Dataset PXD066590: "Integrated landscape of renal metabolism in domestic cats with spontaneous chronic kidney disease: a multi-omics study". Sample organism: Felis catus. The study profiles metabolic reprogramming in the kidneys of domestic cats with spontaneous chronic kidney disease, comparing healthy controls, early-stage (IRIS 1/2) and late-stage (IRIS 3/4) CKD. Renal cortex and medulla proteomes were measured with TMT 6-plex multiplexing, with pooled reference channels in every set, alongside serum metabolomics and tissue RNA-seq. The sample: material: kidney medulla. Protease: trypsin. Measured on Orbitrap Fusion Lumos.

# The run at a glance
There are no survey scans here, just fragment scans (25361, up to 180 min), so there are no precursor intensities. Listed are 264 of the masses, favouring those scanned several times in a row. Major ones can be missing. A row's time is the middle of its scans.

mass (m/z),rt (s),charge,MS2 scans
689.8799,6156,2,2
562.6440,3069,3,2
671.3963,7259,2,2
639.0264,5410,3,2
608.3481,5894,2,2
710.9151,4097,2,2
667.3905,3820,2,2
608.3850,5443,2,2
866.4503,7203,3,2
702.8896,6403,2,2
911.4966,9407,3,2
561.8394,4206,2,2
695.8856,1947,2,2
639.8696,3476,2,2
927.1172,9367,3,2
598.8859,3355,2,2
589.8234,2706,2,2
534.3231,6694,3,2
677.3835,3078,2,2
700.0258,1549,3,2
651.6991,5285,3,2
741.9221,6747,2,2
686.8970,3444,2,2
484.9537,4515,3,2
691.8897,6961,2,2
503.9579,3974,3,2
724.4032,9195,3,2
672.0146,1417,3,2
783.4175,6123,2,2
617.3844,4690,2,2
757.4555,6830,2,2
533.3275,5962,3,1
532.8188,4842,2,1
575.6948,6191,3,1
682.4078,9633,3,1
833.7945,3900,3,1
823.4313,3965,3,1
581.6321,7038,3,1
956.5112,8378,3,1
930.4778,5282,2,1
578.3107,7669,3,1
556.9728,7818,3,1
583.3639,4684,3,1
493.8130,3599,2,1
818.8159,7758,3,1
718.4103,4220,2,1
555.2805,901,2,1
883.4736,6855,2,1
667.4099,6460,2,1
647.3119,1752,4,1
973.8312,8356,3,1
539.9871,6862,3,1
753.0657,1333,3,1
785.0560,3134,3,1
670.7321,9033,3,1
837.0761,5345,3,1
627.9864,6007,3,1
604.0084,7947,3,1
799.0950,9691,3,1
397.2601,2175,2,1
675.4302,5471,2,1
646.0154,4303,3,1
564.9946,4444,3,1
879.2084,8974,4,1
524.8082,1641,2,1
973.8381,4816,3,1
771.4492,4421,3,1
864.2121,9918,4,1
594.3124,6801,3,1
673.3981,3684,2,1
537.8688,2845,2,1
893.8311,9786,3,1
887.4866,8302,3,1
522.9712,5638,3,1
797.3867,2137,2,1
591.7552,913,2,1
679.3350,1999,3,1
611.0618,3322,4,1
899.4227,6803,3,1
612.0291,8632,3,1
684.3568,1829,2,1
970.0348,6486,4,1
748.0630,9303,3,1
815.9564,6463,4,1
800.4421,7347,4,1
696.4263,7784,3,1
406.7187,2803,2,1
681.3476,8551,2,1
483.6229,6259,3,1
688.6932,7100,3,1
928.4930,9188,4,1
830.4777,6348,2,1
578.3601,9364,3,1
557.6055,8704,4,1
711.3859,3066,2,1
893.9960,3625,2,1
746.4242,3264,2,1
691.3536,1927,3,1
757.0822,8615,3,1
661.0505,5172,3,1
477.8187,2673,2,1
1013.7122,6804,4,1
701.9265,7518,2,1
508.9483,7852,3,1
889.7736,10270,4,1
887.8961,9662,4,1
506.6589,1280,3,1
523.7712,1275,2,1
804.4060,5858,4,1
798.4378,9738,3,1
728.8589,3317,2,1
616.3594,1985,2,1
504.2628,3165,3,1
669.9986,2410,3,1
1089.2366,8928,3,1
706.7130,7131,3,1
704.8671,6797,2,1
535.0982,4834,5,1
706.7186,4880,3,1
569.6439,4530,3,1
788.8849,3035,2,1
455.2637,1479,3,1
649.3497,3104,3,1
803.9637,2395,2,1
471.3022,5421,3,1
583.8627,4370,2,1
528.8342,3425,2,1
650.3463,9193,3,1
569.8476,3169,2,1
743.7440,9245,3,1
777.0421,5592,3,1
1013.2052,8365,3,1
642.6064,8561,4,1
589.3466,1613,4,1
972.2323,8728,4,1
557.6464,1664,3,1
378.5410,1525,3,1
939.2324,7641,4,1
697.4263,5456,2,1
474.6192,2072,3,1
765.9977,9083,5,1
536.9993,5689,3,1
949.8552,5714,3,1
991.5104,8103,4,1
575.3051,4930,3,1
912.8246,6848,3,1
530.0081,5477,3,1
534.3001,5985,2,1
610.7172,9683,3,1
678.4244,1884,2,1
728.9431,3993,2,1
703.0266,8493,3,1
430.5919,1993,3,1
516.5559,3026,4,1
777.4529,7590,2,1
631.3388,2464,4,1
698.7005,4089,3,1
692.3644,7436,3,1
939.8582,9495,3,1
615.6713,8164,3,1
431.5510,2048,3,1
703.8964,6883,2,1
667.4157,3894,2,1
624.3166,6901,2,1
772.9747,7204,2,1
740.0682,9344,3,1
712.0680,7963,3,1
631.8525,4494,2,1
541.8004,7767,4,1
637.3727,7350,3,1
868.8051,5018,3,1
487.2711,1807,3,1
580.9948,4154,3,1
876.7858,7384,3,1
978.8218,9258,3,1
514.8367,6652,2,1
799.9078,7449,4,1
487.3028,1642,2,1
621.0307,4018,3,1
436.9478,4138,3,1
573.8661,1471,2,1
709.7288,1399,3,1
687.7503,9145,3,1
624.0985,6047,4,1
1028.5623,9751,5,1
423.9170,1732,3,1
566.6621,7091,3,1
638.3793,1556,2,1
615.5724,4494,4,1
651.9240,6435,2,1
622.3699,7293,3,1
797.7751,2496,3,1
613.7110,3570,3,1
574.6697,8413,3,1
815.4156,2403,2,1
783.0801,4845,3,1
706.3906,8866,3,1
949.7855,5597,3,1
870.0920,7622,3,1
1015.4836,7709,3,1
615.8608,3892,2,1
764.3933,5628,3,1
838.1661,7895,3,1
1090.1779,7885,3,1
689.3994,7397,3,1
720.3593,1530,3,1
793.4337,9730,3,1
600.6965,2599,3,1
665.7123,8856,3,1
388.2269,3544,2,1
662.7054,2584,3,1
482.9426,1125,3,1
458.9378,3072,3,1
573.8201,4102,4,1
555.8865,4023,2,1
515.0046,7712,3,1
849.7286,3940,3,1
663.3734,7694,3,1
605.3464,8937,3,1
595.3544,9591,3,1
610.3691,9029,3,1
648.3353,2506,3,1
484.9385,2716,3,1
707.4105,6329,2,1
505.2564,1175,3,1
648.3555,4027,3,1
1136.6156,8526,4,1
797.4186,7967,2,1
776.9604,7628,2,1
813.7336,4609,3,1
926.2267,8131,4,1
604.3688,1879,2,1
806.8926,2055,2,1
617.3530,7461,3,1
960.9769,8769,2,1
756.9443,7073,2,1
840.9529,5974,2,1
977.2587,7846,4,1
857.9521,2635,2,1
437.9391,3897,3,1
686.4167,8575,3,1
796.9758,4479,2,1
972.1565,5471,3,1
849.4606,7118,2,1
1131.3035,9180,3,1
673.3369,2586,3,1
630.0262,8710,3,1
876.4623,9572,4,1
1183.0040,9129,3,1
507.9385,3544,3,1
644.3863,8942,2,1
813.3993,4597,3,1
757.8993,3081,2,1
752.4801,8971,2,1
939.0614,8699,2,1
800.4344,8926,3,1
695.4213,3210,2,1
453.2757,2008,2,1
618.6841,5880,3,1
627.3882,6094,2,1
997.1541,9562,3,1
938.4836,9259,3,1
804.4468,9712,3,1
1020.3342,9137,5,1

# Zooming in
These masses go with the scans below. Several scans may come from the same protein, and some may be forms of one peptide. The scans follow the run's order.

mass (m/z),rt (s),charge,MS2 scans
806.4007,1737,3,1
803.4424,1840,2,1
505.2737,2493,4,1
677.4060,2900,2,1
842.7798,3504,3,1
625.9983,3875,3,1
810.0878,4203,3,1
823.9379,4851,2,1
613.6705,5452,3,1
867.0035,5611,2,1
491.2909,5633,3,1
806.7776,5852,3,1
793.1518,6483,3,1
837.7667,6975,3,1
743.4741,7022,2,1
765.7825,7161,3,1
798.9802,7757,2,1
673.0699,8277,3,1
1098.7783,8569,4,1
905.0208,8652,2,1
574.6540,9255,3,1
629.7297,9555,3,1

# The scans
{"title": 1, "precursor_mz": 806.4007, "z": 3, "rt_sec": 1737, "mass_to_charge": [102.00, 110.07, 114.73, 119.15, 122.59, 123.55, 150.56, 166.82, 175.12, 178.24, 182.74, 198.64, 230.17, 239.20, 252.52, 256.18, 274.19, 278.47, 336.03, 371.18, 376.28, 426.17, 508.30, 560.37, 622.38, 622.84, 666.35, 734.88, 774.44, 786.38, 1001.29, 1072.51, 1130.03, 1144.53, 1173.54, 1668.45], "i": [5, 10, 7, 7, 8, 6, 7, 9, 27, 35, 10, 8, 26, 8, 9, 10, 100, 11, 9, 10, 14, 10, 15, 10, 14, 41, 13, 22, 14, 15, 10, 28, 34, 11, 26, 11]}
Hits:
1) (tmt)-GAGQK(tmt)DNDSHYYFSDVR	0.90
From: Long-chain-fatty-acid--CoA ligase (ACSL5, A0ABI7W132)
Explained peaks: 110.07 is imm(H) | 175.12 is y1 | 230.17 is whole tag | 256.18 is y2-H2O | 274.19 is y2 | 508.30 is b6++ | 622.84 is b8++ | 666.35 is b9++ | 734.88 is b10++ | 786.38 is y6 | 1072.51 is b15++ | 1173.54 is y9

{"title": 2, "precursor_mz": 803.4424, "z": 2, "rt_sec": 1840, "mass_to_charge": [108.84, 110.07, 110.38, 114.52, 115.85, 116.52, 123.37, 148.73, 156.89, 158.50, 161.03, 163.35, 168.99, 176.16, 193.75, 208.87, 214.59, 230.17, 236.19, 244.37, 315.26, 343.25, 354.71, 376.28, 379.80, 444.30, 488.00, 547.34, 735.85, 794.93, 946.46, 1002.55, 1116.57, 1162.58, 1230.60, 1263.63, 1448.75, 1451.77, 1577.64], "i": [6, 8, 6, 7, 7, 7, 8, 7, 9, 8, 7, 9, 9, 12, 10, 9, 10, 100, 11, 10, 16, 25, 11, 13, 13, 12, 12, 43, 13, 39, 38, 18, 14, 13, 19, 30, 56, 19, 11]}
Hits:
1) (tmt)-ITC(cam)GGNNIGNK(tmt)	0.99
From: Ig-like domain-containing protein (A0ABI7YVB0)
Explained peaks: 230.17 is whole tag | 315.26 is a1 | 343.25 is b1 | 376.28 is y1 | 444.30 is b2 | 547.34 is y3 | 794.93 is precursor-NH3++ | 946.46 is b7 | 1002.55 is y8 | 1116.57 is b9 | 1162.58 is y9 | 1230.60 is b10 | 1263.63 is y10

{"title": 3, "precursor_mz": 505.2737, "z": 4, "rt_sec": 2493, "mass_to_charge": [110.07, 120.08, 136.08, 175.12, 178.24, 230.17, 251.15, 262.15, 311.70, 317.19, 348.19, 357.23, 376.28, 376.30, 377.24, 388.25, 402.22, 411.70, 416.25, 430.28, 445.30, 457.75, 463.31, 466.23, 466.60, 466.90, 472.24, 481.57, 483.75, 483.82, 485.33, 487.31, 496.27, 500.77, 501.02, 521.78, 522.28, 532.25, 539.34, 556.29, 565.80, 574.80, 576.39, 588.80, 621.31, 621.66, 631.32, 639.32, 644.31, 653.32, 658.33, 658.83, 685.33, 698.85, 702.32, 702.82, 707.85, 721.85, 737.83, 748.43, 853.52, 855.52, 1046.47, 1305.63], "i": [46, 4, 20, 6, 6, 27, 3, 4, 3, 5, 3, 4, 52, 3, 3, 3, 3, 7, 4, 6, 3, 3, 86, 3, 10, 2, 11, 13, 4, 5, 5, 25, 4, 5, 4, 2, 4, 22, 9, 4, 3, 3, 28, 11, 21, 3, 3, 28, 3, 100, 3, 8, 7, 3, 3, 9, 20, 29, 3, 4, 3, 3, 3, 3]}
Hits:
1) (tmt)-FEDGNRN(deam)LEHLSK(tmt)	0.65
2) (tmt)-FEDGN(deam)RNLEHLSK(tmt)	0.35
Positional isomers that this scan does not fully resolve.
From: Protein disulfide-isomerase (PDIA4, A0ABI8A4T8)
Explained peaks, assuming the first: 110.07 is imm(H) | 120.08 is imm(F) | 230.17 is whole tag | 251.15 is int. HL | 357.23 is y4++ | 376.28 is y1 | 377.24 is b1 | 445.30 is y2-H2O | 463.31 is y2 | 466.23 is b6-NH3++ | 466.60 is y10+++ | 481.57 is b10+++ | 500.77 is precursor-H2O++++ | 501.02 is precursor-NH3++++ | 532.25 is b7++ | 576.39 is y3 | 588.80 is b8++ | 621.31 is b3 | 644.31 is b9-H2O++ | 653.32 is b9++ | 721.85 is b10++ | 1046.47 is b7-NH3 | 1305.63 is b9

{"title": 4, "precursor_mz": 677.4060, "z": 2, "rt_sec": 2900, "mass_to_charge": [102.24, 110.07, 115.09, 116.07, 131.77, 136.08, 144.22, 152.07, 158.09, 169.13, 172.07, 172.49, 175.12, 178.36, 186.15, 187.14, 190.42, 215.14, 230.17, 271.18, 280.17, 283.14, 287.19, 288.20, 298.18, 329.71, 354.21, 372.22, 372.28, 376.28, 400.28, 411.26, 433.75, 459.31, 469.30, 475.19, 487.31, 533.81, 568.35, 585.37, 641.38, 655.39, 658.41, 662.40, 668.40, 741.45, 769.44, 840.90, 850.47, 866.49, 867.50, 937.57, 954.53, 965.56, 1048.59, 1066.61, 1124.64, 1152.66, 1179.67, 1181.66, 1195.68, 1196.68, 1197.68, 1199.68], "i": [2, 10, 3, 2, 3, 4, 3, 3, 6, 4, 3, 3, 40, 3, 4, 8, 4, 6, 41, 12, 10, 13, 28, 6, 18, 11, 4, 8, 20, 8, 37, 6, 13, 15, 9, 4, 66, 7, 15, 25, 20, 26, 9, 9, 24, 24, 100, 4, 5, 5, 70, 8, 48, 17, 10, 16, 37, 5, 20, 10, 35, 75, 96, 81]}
Hits:
1) (tmt)-AVSLTHLDLR	0.25
From: LRRCT domain-containing protein (SLITRK3, A0ABI7WW85), if the peptide is right
Explained peaks: 110.07 is imm(H) | 158.09 is y1-NH3 | 175.12 is y1 | 230.17 is whole tag | 271.18 is y2-NH3 | 288.20 is y2 | 372.28 is a2 | 400.28 is b2 | 459.31 is a3 | 469.30 is b3-H2O | 487.31 is b3 | 533.81 is b8++ | 668.40 is precursor-H2O++ | 850.47 is y7-NH3 | 867.50 is y7 | 954.53 is y8 | 1048.59 is b8-H2O | 1066.61 is b8

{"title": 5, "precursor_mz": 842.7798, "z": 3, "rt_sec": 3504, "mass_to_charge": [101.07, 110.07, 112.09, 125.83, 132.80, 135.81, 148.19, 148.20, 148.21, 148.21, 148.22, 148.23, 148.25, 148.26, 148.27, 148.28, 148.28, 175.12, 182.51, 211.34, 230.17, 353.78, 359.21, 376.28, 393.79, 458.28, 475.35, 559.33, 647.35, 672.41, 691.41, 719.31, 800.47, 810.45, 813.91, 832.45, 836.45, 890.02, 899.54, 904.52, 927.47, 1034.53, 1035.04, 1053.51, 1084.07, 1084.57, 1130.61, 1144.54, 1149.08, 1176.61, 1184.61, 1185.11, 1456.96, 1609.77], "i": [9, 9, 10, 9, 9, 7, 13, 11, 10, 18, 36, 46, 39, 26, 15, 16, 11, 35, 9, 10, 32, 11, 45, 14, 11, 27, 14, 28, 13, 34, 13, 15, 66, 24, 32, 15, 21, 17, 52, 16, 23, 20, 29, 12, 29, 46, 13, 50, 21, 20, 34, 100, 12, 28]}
Hits:
1) (tmt)-EVTIQVPAGTRPISQPC(cam)ASER at M+1	0.85
From: VWFA domain-containing protein (VWA8, A0ABI7Y807)
Explained peaks: 101.07 is imm(Q) | 112.09 is imm(R-NH3) | 175.12 is y1 | 230.17 is whole tag | 359.21 is b1 | 458.28 is b2 | 559.33 is b3 | 672.41 is b4 | 691.41 is b11++ | 719.31 is y6 | 800.47 is b5 | 813.91 is y15++ | 836.45 is precursor-H2O+++ | 899.54 is b6 | 927.47 is y17++ | 1034.53 is y19++ | 1035.04 is y19++ iso1 | 1084.07 is y20++ | 1084.57 is y20++ iso1 | 1144.54 is y10 | 1609.77 is y15-NH3

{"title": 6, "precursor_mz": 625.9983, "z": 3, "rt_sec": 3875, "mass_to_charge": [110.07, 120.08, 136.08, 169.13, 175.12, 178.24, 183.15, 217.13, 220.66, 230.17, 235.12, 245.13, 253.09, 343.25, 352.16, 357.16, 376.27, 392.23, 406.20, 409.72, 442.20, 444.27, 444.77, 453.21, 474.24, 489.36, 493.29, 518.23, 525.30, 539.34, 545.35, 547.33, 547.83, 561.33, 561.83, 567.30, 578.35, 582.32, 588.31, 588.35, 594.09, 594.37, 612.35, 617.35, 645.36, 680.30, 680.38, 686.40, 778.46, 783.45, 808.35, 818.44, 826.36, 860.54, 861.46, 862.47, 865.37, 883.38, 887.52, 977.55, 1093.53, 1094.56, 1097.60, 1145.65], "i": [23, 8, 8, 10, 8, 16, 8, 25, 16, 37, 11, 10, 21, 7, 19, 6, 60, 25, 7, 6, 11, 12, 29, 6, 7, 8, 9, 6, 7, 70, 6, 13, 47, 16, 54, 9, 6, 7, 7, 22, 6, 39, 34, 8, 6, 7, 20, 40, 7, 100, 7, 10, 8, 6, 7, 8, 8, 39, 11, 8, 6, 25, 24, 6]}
Hits:
1) DHVTTGSQGPLPFYK(tmt)	0.99
From: Large ribosomal subunit protein bL12 oligomerization domain-containing protein (MRPL12, A0ABI7ZN58)
Explained peaks: 110.07 is imm(H) | 120.08 is imm(F) | 136.08 is imm(Y) | 217.13 is int. PF-CO | 230.17 is whole tag | 245.13 is int. PF | 253.09 is b2 | 352.16 is b3 | 376.27 is y1 | 392.23 is y4++ | 442.20 is b9++ | 453.21 is b4 | 539.34 is y2 | 680.30 is b7-H2O | 686.40 is y3 | 783.45 is y4 | 808.35 is b8-H2O | 826.36 is b8 | 865.37 is b9-H2O | 883.38 is b9

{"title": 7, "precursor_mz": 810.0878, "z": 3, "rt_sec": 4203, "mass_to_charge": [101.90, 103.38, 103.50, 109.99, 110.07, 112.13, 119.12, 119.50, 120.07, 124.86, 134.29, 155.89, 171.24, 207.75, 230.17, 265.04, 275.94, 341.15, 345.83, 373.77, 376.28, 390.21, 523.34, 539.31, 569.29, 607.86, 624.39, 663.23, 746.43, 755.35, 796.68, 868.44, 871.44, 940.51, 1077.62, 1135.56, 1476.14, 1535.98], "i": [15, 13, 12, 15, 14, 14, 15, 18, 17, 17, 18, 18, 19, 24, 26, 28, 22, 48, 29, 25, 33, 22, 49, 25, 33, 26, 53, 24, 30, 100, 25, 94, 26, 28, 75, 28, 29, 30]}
Hits:
1) (tmt)-SHDADLPGNSGAPENLTFK(tmt)	0.90
From: Afadin, adherens junction formation factor (AFDN, A0ABI7ZVJ4)
Explained peaks: 230.17 is whole tag | 341.15 is int. PEN | 376.28 is y1 | 523.34 is y2 | 539.31 is y7++ | 569.29 is b3 | 624.39 is y3 | 755.35 is b5 | 868.44 is b6 | 1077.62 is y7

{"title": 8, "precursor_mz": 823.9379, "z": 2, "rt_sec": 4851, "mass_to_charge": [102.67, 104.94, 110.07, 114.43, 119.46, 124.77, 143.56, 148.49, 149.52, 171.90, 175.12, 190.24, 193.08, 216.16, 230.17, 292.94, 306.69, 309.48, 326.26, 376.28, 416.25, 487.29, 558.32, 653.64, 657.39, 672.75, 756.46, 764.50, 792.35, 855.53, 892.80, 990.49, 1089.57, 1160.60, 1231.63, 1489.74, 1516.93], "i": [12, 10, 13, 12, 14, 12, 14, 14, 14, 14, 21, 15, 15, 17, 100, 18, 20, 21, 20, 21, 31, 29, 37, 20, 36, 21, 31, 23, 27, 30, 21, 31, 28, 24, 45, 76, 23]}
Hits:
1) (tmt)-WAAVVVSSGEEQR	0.99
From: MHC class I antigen (FLA-E, A0A516V1E7)
Explained peaks: 175.12 is y1 | 230.17 is whole tag | 416.25 is b1 | 487.29 is b2 | 558.32 is b3 | 657.39 is b4 | 756.46 is b5 | 792.35 is y7 | 855.53 is b6 | 990.49 is y9 | 1160.60 is y11 | 1231.63 is y12

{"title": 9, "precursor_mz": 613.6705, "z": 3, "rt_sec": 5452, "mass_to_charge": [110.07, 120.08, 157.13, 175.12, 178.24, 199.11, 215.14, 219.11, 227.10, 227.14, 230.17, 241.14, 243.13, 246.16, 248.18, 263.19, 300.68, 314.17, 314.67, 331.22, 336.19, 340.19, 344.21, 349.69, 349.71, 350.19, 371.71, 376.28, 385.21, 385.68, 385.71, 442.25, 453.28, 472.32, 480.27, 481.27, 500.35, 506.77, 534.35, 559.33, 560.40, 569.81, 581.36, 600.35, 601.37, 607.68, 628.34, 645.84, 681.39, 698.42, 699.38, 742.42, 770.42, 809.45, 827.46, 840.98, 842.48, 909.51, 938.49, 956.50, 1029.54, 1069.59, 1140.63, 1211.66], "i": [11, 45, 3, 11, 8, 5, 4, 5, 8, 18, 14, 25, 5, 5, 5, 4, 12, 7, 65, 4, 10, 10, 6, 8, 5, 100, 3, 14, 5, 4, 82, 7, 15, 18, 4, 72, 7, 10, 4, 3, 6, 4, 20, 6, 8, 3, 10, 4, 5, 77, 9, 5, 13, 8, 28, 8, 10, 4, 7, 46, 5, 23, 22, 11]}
Hits:
1) (tmt)-GGHFAALEEPELLAR	0.99
From: Epoxide hydrolase N-terminal domain-containing protein (EPHX1, A0ABI7WRD4)
Explained peaks: 110.07 is imm(H) | 120.08 is imm(F) | 175.12 is y1 | 199.11 is int. EP-CO | 215.14 is int. LE-CO | 219.11 is int. FA | 227.10 is int. EP | 230.17 is whole tag | 241.14 is b3++ | 243.13 is int. LE | 246.16 is y2 | 314.17 is int. ALE | 314.67 is b4++ | 340.19 is int. PEL | 344.21 is b2 | 349.71 is y6++ | 350.19 is b5++ | 385.21 is int. AALE | 385.71 is b6++ | 442.25 is b7++ | 453.28 is a3 | 472.32 is y4 | 481.27 is b3 | 506.77 is b8++ | 600.35 is a4 | 601.37 is y5 | 628.34 is b4 | 681.39 is y6-NH3 | 698.42 is y6 | 699.38 is b5 | 742.42 is a6 | 770.42 is b6 | 809.45 is y7-H2O | 827.46 is y7 | 938.49 is y8-H2O | 956.50 is y8 | 1069.59 is y9 | 1140.63 is y10 | 1211.66 is y11

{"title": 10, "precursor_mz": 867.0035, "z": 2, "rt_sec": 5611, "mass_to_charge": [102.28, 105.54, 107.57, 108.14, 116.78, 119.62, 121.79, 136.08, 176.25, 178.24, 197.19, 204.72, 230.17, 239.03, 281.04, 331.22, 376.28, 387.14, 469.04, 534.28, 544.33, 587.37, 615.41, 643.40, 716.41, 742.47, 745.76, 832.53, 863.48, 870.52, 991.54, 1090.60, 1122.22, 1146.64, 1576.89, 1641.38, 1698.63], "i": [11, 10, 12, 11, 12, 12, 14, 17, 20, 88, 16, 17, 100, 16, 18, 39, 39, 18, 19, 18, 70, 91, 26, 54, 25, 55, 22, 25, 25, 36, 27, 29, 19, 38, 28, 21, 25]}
Hits:
1) (tmt)-TVNVVQFEPNK(tmt)	0.99
From: Glycine--tRNA ligase (A0ABI7YAH7)
Explained peaks: 230.17 is whole tag | 331.22 is b1 | 376.28 is y1 | 544.33 is b3 | 587.37 is y3 | 615.41 is a4 | 643.40 is b4 | 716.41 is y4 | 742.47 is b5 | 863.48 is y5 | 870.52 is b6 | 991.54 is y6 | 1090.60 is y7 | 1146.64 is b8

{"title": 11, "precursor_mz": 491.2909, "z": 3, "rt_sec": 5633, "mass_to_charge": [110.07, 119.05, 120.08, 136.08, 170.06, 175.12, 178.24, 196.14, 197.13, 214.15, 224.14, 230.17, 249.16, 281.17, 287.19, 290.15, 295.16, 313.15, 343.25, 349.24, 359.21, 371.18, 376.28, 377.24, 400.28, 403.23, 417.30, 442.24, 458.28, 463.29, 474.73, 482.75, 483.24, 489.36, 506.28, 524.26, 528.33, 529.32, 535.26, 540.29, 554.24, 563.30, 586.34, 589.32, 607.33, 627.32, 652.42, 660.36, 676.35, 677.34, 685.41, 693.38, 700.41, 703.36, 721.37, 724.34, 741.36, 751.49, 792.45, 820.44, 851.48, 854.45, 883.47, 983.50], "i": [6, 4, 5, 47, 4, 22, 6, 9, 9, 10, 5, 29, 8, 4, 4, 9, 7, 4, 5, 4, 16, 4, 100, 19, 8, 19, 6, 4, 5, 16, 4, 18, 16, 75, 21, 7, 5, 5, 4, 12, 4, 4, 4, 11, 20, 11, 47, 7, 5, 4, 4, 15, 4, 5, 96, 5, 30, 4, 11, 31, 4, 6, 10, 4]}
Hits:
1) (tmt)-EFTNVYIK(tmt)	0.99
From: Polyadenylate-binding protein (PABPC4, A0ABI8AH50)
Explained peaks: 120.08 is imm(F) | 136.08 is imm(Y) | 230.17 is whole tag | 359.21 is b1 | 376.28 is y1 | 489.36 is y2 | 506.28 is b2 | 589.32 is b3-H2O | 607.33 is b3 | 652.42 is y3 | 693.38 is a4 | 703.36 is b4-H2O | 721.37 is b4 | 751.49 is y4 | 792.45 is a5 | 820.44 is b5 | 983.50 is b6

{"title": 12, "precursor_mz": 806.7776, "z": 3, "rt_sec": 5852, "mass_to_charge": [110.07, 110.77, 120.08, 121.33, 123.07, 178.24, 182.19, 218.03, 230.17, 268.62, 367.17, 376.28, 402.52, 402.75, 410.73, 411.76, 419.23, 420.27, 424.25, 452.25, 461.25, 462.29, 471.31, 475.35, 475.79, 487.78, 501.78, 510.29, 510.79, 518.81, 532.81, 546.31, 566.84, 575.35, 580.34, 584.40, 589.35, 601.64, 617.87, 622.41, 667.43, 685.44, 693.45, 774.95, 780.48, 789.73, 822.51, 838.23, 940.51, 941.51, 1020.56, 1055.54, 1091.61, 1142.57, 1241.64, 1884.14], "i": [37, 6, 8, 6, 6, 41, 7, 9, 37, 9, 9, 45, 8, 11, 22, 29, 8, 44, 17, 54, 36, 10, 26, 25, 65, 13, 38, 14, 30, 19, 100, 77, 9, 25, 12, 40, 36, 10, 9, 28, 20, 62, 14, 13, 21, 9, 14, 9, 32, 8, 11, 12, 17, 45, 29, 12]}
Hits:
1) (tmt)-GALITHQNIVSDC(cam)SAFVK(tmt)	0.99
From: Long-chain-fatty-acid--CoA ligase (ACSL1, A0ABI7X0R7)
Explained peaks: 110.07 is imm(H) | 120.08 is imm(F) | 230.17 is whole tag | 367.17 is int. THQ | 376.28 is y1 | 402.75 is b6-H2O++ | 411.76 is b6++ | 471.31 is b3 | 475.35 is y2 | 475.79 is b7++ | 532.81 is b8++ | 580.34 is b9-H2O++ | 584.40 is b4 | 589.35 is b9++ | 622.41 is y3 | 667.43 is b5-H2O | 685.44 is b5 | 693.45 is y4 | 780.48 is y5 | 822.51 is b6 | 940.51 is y6 | 1055.54 is y7 | 1142.57 is y8 | 1241.64 is y9

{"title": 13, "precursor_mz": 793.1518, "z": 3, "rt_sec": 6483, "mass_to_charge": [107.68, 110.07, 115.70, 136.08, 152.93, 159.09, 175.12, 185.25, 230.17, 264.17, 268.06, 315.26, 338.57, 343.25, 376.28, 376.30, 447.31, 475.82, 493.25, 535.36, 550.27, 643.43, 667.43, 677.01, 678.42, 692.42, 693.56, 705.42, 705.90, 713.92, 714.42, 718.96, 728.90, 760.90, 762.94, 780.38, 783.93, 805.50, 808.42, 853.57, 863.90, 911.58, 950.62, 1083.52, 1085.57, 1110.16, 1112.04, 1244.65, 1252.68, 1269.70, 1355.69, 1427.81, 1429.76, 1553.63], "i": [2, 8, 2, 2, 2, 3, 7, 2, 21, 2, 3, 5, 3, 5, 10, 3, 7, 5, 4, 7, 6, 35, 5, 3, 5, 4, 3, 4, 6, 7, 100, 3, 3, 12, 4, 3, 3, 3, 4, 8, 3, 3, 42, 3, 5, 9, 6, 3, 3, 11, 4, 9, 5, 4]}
Hits:
1) (tmt)-IANALK(tmt)ENDPPIPVAK(tmt)	0.90
From: Protein disulfide-isomerase (PDIA4, A0ABI8A4T8)
Explained peaks: 230.17 is whole tag | 315.26 is a1 | 343.25 is b1 | 376.28 is y1 | 447.31 is y2 | 475.82 is y7++ | 535.36 is b6++ | 643.43 is y4 | 705.42 is b9-H2O++ | 705.90 is b9-NH3++ | 714.42 is b9++ | 762.94 is b10++ | 853.57 is y6 | 950.62 is y7

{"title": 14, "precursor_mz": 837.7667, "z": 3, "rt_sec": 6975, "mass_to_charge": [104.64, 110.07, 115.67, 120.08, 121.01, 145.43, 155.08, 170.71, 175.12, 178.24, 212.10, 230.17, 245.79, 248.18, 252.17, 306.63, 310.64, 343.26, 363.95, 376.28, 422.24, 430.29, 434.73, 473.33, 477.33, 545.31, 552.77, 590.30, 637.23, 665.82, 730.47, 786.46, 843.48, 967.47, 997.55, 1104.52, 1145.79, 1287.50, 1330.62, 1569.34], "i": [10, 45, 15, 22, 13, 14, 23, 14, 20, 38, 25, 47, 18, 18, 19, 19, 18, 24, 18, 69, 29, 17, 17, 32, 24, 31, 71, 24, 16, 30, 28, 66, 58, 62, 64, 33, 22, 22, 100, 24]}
Hits:
1) (tmt)-DISLQGPGLAPEHC(cam)YIENLR	0.90
From: PH domain-containing protein (PHLDB1, A0ABI8A001)
Explained peaks: 110.07 is imm(H) | 155.08 is int. GP | 175.12 is y1 | 212.10 is int. GPG | 230.17 is whole tag | 430.29 is a2 | 545.31 is b3 | 552.77 is y8++ | 665.82 is y10++ | 786.46 is b5 | 843.48 is b6 | 967.47 is y7 | 997.55 is b8 | 1104.52 is y8 | 1330.62 is y10

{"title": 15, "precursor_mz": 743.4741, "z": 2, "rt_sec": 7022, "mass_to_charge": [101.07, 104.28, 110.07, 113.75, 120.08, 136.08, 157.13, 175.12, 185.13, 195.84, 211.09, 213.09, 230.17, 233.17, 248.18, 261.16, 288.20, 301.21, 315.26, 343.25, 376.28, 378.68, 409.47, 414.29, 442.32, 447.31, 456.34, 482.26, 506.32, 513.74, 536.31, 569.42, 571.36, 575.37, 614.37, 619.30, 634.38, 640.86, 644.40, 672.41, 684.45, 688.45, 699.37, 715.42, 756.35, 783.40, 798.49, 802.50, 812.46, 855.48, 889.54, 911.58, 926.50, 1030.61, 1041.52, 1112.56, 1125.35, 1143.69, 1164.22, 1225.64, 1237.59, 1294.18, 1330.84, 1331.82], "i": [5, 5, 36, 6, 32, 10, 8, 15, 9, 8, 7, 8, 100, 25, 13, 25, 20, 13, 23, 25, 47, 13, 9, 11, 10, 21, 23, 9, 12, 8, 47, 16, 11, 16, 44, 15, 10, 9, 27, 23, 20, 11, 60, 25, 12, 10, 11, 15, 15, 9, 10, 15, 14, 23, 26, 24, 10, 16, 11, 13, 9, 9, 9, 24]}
Hits:
1) (tmt)-IILDNLQAK(tmt)	0.99
From: VWFA domain-containing protein (VWA8, A0ABI7Y807)
Explained peaks: 101.07 is imm(Q) | 230.17 is whole tag | 315.26 is a1 | 343.25 is b1 | 376.28 is y1 | 447.31 is y2 | 456.34 is b2 | 569.42 is b3 | 575.37 is y3 | 684.45 is b4 | 688.45 is y4 | 798.49 is b5 | 802.50 is y5 | 911.58 is b6 | 1030.61 is y7 | 1143.69 is y8

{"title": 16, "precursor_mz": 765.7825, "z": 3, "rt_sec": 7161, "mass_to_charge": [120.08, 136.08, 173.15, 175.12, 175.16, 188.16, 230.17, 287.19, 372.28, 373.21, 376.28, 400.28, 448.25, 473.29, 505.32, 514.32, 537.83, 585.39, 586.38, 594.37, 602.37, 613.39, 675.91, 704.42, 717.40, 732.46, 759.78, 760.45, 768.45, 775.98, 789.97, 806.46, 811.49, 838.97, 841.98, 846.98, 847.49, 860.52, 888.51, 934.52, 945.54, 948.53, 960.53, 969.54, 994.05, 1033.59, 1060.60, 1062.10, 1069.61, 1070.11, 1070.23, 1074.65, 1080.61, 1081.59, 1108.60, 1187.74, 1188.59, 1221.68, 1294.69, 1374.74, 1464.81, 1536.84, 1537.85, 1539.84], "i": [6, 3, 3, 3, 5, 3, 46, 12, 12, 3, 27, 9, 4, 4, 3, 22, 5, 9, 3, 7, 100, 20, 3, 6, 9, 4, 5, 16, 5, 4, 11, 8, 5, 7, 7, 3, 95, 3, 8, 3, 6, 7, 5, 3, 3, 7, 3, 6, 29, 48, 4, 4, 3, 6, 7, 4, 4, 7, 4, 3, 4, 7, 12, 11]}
Hits:
1) (tmt)-GINVFQGYLK(tmt)DPEK(tmt)	0.99
From: Long-chain-fatty-acid--CoA ligase (ACSL5, A0ABI7W132)
Explained peaks: 120.08 is imm(F) | 136.08 is imm(Y) | 230.17 is whole tag | 287.19 is b1 | 372.28 is a2 | 376.28 is y1 | 400.28 is b2 | 473.29 is int. K(tmt)D | 505.32 is y2 | 514.32 is b3 | 537.83 is y5++ | 585.39 is a4 | 586.38 is int. LK(tmt)D | 594.37 is y6++ | 602.37 is y3 | 613.39 is b4 | 675.91 is y7++ | 704.42 is y8++ | 717.40 is y4 | 732.46 is a5 | 759.78 is precursor-H2O+++ | 760.45 is b5 | 768.45 is y9++ | 789.97 is b10++ | 838.97 is b11-NH3++ | 841.98 is y10++ | 847.49 is b11++ | 860.52 is a6 | 888.51 is b6 | 945.54 is b7 | 948.53 is y12++ | 960.53 is b13++ | 1074.65 is y5 | 1108.60 is b8 | 1187.74 is y6 | 1221.68 is b9

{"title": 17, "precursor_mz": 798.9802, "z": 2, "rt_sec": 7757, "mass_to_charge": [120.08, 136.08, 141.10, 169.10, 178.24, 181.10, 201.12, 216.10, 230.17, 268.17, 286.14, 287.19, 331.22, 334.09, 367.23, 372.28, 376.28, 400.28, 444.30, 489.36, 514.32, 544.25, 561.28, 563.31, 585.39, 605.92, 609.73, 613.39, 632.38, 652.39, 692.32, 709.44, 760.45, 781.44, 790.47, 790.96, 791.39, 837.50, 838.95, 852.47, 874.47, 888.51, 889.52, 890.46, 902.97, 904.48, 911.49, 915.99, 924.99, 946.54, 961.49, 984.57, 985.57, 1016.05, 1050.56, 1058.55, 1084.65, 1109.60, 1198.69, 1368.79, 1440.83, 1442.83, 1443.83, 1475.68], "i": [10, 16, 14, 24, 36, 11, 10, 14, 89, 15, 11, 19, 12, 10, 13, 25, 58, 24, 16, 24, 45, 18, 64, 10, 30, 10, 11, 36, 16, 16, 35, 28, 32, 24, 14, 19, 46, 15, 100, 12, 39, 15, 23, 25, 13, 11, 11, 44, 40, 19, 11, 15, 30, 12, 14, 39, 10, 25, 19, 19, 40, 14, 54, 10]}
Against scan 16, this peptide measures about 698.38 Da lighter. The peaks in common include that scan's b1, b2, b3, b4, b5, b6 and y1. Moved by the same mass: that scan's y6 to 489.36 (y2 here).
Hits:
1) (tmt)-GINVFQGYLK(tmt)	0.99
From: Long-chain-fatty-acid--CoA ligase (ACSL5, A0ABI7W132)
Explained peaks: 120.08 is imm(F) | 136.08 is imm(Y) | 230.17 is whole tag | 287.19 is b1 | 372.28 is a2 | 376.28 is y1 | 400.28 is b2 | 489.36 is y2 | 514.32 is b3 | 585.39 is a4 | 613.39 is b4 | 709.44 is y4 | 760.45 is b5 | 837.50 is y5 | 888.51 is b6 | 984.57 is y6

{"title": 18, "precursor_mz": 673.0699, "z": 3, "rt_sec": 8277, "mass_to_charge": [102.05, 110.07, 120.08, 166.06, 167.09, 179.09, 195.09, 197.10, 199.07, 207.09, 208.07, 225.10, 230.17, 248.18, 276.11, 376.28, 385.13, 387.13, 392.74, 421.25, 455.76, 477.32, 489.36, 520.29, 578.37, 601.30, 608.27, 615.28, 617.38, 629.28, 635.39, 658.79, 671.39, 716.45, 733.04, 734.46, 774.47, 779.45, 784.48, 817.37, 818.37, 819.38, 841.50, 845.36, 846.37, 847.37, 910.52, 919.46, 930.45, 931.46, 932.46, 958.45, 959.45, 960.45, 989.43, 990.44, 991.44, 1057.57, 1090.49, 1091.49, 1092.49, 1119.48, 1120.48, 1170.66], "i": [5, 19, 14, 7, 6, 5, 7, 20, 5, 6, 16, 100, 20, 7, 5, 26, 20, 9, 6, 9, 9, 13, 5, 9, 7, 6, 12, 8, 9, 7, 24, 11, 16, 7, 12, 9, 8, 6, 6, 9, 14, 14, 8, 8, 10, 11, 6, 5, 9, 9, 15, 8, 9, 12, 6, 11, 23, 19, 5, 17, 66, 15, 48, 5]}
Hits:
1) (tmt)-AIAEGLGSELLVGTTK(tmt)	0.99
From: EMAP like 3 (EML3, A0ABI8AS47)
Explained peaks: 102.05 is imm(E) | 230.17 is whole tag | 376.28 is y1 | 477.32 is y2 | 578.37 is y3 | 617.38 is y4-H2O | 635.39 is y4 | 671.39 is b5 | 716.45 is y5-H2O | 734.46 is y5 | 784.48 is b6 | 841.50 is b7 | 910.52 is b8-H2O | 1057.57 is b9 | 1170.66 is b10

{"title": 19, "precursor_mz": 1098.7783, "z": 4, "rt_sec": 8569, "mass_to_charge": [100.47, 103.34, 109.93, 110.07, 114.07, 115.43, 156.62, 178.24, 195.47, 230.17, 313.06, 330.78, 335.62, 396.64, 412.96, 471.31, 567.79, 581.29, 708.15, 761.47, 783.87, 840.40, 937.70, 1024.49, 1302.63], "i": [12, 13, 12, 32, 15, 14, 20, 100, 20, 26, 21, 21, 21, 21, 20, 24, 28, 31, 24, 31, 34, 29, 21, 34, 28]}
Hits:
1) (tmt)-GLAYC(cam)ETHYNQLFGDVC(cam)YNC(cam)SHVIEGDVVSALNK(tmt) at M+1	0.55
From: a variant or close relative of LIM and senescent cell antigen-like-containing domain protein (LIMS1, A0ABI7VZI8), if the peptide is right
Explained peaks: 110.07 is imm(H) | 230.17 is whole tag | 471.31 is b3 | 581.29 is b8++ | 761.47 is y5 | 783.87 is b11++ | 840.40 is b12++ | 1024.49 is b7

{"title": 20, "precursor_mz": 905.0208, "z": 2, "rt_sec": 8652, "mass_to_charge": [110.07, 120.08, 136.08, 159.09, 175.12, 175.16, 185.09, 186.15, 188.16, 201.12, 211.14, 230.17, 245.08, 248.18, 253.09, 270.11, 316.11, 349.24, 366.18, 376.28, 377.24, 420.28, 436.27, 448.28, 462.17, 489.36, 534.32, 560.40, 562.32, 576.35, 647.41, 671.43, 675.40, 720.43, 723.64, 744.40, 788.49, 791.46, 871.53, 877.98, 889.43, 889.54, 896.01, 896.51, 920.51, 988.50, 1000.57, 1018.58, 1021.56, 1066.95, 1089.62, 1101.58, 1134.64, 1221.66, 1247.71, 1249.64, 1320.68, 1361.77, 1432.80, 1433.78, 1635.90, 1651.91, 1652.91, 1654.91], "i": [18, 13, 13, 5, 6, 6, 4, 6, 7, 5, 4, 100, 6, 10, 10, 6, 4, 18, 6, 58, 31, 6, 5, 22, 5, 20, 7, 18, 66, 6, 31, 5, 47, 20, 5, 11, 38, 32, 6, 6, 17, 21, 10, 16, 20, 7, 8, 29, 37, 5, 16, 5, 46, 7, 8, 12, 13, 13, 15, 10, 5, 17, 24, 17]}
Hits:
1) (tmt)-FANILTEAC(cam)ALK(tmt)	0.99
From: medium-chain acyl-CoA ligase (ACSM3, A0ABI7Z0V5)
Explained peaks: 120.08 is imm(F) | 230.17 is whole tag | 349.24 is a1 | 376.28 is y1 | 377.24 is b1 | 420.28 is a2 | 448.28 is b2 | 462.17 is int. TEAC(cam) | 489.36 is y2 | 534.32 is a3 | 560.40 is y3 | 562.32 is b3 | 647.41 is a4 | 675.40 is b4 | 720.43 is y4 | 788.49 is b5 | 791.46 is y5 | 871.53 is b6-H2O | 889.54 is b6 | 896.01 is precursor-H2O++ | 896.51 is precursor-NH3++ | 920.51 is y6 | 1000.57 is b7-H2O | 1018.58 is b7 | 1021.56 is y7 | 1089.62 is b8 | 1134.64 is y8 | 1221.66 is a9 | 1247.71 is y9 | 1249.64 is b9 | 1320.68 is b10 | 1361.77 is y10 | 1432.80 is y11 | 1433.78 is b11

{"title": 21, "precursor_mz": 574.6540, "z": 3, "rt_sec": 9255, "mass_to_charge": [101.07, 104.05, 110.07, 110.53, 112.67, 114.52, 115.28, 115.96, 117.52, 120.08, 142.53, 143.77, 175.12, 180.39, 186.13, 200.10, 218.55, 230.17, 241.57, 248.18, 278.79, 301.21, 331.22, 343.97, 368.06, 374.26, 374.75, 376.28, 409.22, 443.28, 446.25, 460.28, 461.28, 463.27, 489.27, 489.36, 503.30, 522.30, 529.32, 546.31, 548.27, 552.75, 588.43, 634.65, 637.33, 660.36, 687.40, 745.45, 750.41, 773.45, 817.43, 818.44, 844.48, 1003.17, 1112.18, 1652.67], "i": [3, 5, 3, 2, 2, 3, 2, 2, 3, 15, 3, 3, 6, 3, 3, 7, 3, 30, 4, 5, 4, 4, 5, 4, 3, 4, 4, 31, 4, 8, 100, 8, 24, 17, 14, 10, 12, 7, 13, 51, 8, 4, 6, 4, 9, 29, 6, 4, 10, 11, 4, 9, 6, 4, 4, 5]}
Hits:
1) (tmt)-AVEMLAQLDLFSR	0.99
From: Immunoglobulin binding protein 1 (IGBP1, A0ABI7WS24)
Explained peaks: 101.07 is imm(Q) | 104.05 is imm(M) | 120.08 is imm(F) | 175.12 is y1 | 230.17 is whole tag | 301.21 is b1 | 409.22 is y3 | 489.27 is int. LDLF | 522.30 is y4 | 529.32 is b3 | 637.33 is y5 | 660.36 is b4 | 745.45 is a5 | 750.41 is y6 | 773.45 is b5 | 844.48 is b6

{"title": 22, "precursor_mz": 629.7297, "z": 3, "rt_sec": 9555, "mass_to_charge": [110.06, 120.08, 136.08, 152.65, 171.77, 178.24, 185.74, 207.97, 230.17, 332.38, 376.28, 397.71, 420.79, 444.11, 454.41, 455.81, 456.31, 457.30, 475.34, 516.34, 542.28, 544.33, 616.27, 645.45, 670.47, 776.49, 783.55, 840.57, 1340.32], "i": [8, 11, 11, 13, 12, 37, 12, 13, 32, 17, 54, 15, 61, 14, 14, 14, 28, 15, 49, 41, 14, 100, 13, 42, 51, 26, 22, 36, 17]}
Hits:
1) (tmt)-ITLLLGAEAMGLVK(tmt)	0.99
From: Anoctamin (ANO10, A0ABI7WDH8)
Explained peaks: 230.17 is whole tag | 376.28 is y1 | 475.34 is y2 | 645.45 is y4 | 670.47 is b4 | 776.49 is y5 | 783.55 is b5 | 840.57 is b6

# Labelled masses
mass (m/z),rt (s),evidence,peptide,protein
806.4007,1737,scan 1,(tmt)-GAGQK(tmt)DNDSHYYFSDVR,ACSL5
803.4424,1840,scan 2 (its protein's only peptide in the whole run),(tmt)-ITC(cam)GGNNIGNK(tmt),Ig-like domain-containing protein (A0ABI7YVB0) (rests on one peptide)
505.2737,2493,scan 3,(tmt)-FEDGNRN(deam)LEHLSK(tmt) (site uncertain),PDIA4
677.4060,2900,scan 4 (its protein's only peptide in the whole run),(tmt)-AVSLTHLDLR (only a guess),"SLITRK3, if the peptide is right (rests on one peptide)"
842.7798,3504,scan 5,(tmt)-EVTIQVPAGTRPISQPC(cam)ASER at M+1,VWA8
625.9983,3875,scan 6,DHVTTGSQGPLPFYK(tmt),MRPL12
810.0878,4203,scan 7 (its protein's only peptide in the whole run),(tmt)-SHDADLPGNSGAPENLTFK(tmt),AFDN (rests on one peptide)
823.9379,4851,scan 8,(tmt)-WAAVVVSSGEEQR,FLA-E
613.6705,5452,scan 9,(tmt)-GGHFAALEEPELLAR,EPHX1
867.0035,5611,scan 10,(tmt)-TVNVVQFEPNK(tmt),Glycine--tRNA ligase (A0ABI7YAH7)
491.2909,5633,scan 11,(tmt)-EFTNVYIK(tmt),PABPC4
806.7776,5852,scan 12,(tmt)-GALITHQNIVSDC(cam)SAFVK(tmt),ACSL1
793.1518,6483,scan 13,(tmt)-IANALK(tmt)ENDPPIPVAK(tmt),PDIA4
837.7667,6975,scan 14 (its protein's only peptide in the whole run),(tmt)-DISLQGPGLAPEHC(cam)YIENLR,PHLDB1 (rests on one peptide)
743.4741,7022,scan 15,(tmt)-IILDNLQAK(tmt),VWA8
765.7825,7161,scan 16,(tmt)-GINVFQGYLK(tmt)DPEK(tmt),ACSL5
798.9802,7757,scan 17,(tmt)-GINVFQGYLK(tmt),ACSL5
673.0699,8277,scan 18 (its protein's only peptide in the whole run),(tmt)-AIAEGLGSELLVGTTK(tmt),EML3 (rests on one peptide)
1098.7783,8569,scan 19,(tmt)-GLAYC(cam)ETHYNQLFGDVC(cam)YNC(cam)SHVIEGDVVSALNK(tmt) at M+1 (uncertain),"a variant or close relative of LIMS1, if the peptide is right"
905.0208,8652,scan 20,(tmt)-FANILTEAC(cam)ALK(tmt),ACSM3
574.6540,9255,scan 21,(tmt)-AVEMLAQLDLFSR,IGBP1
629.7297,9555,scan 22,(tmt)-ITLLLGAEAMGLVK(tmt),ANO10

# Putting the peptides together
- Scans 1, 16 and 17: 3 peptides of Long-chain-fatty-acid--CoA ligase (ACSL5, A0ABI7W132). These scans cover residues 112-128 and 550-563 of its 736 residues.
- Scans 3 and 13: 2 peptides of Protein disulfide-isomerase (PDIA4, A0ABI8A4T8). These scans cover residues 254-269 and 767-779 of its 795 residues.
- Scans 5 and 15: 2 peptides of VWFA domain-containing protein (VWA8, A0ABI7Y807). These scans cover residues 400-420 and 1657-1665 of its 1906 residues.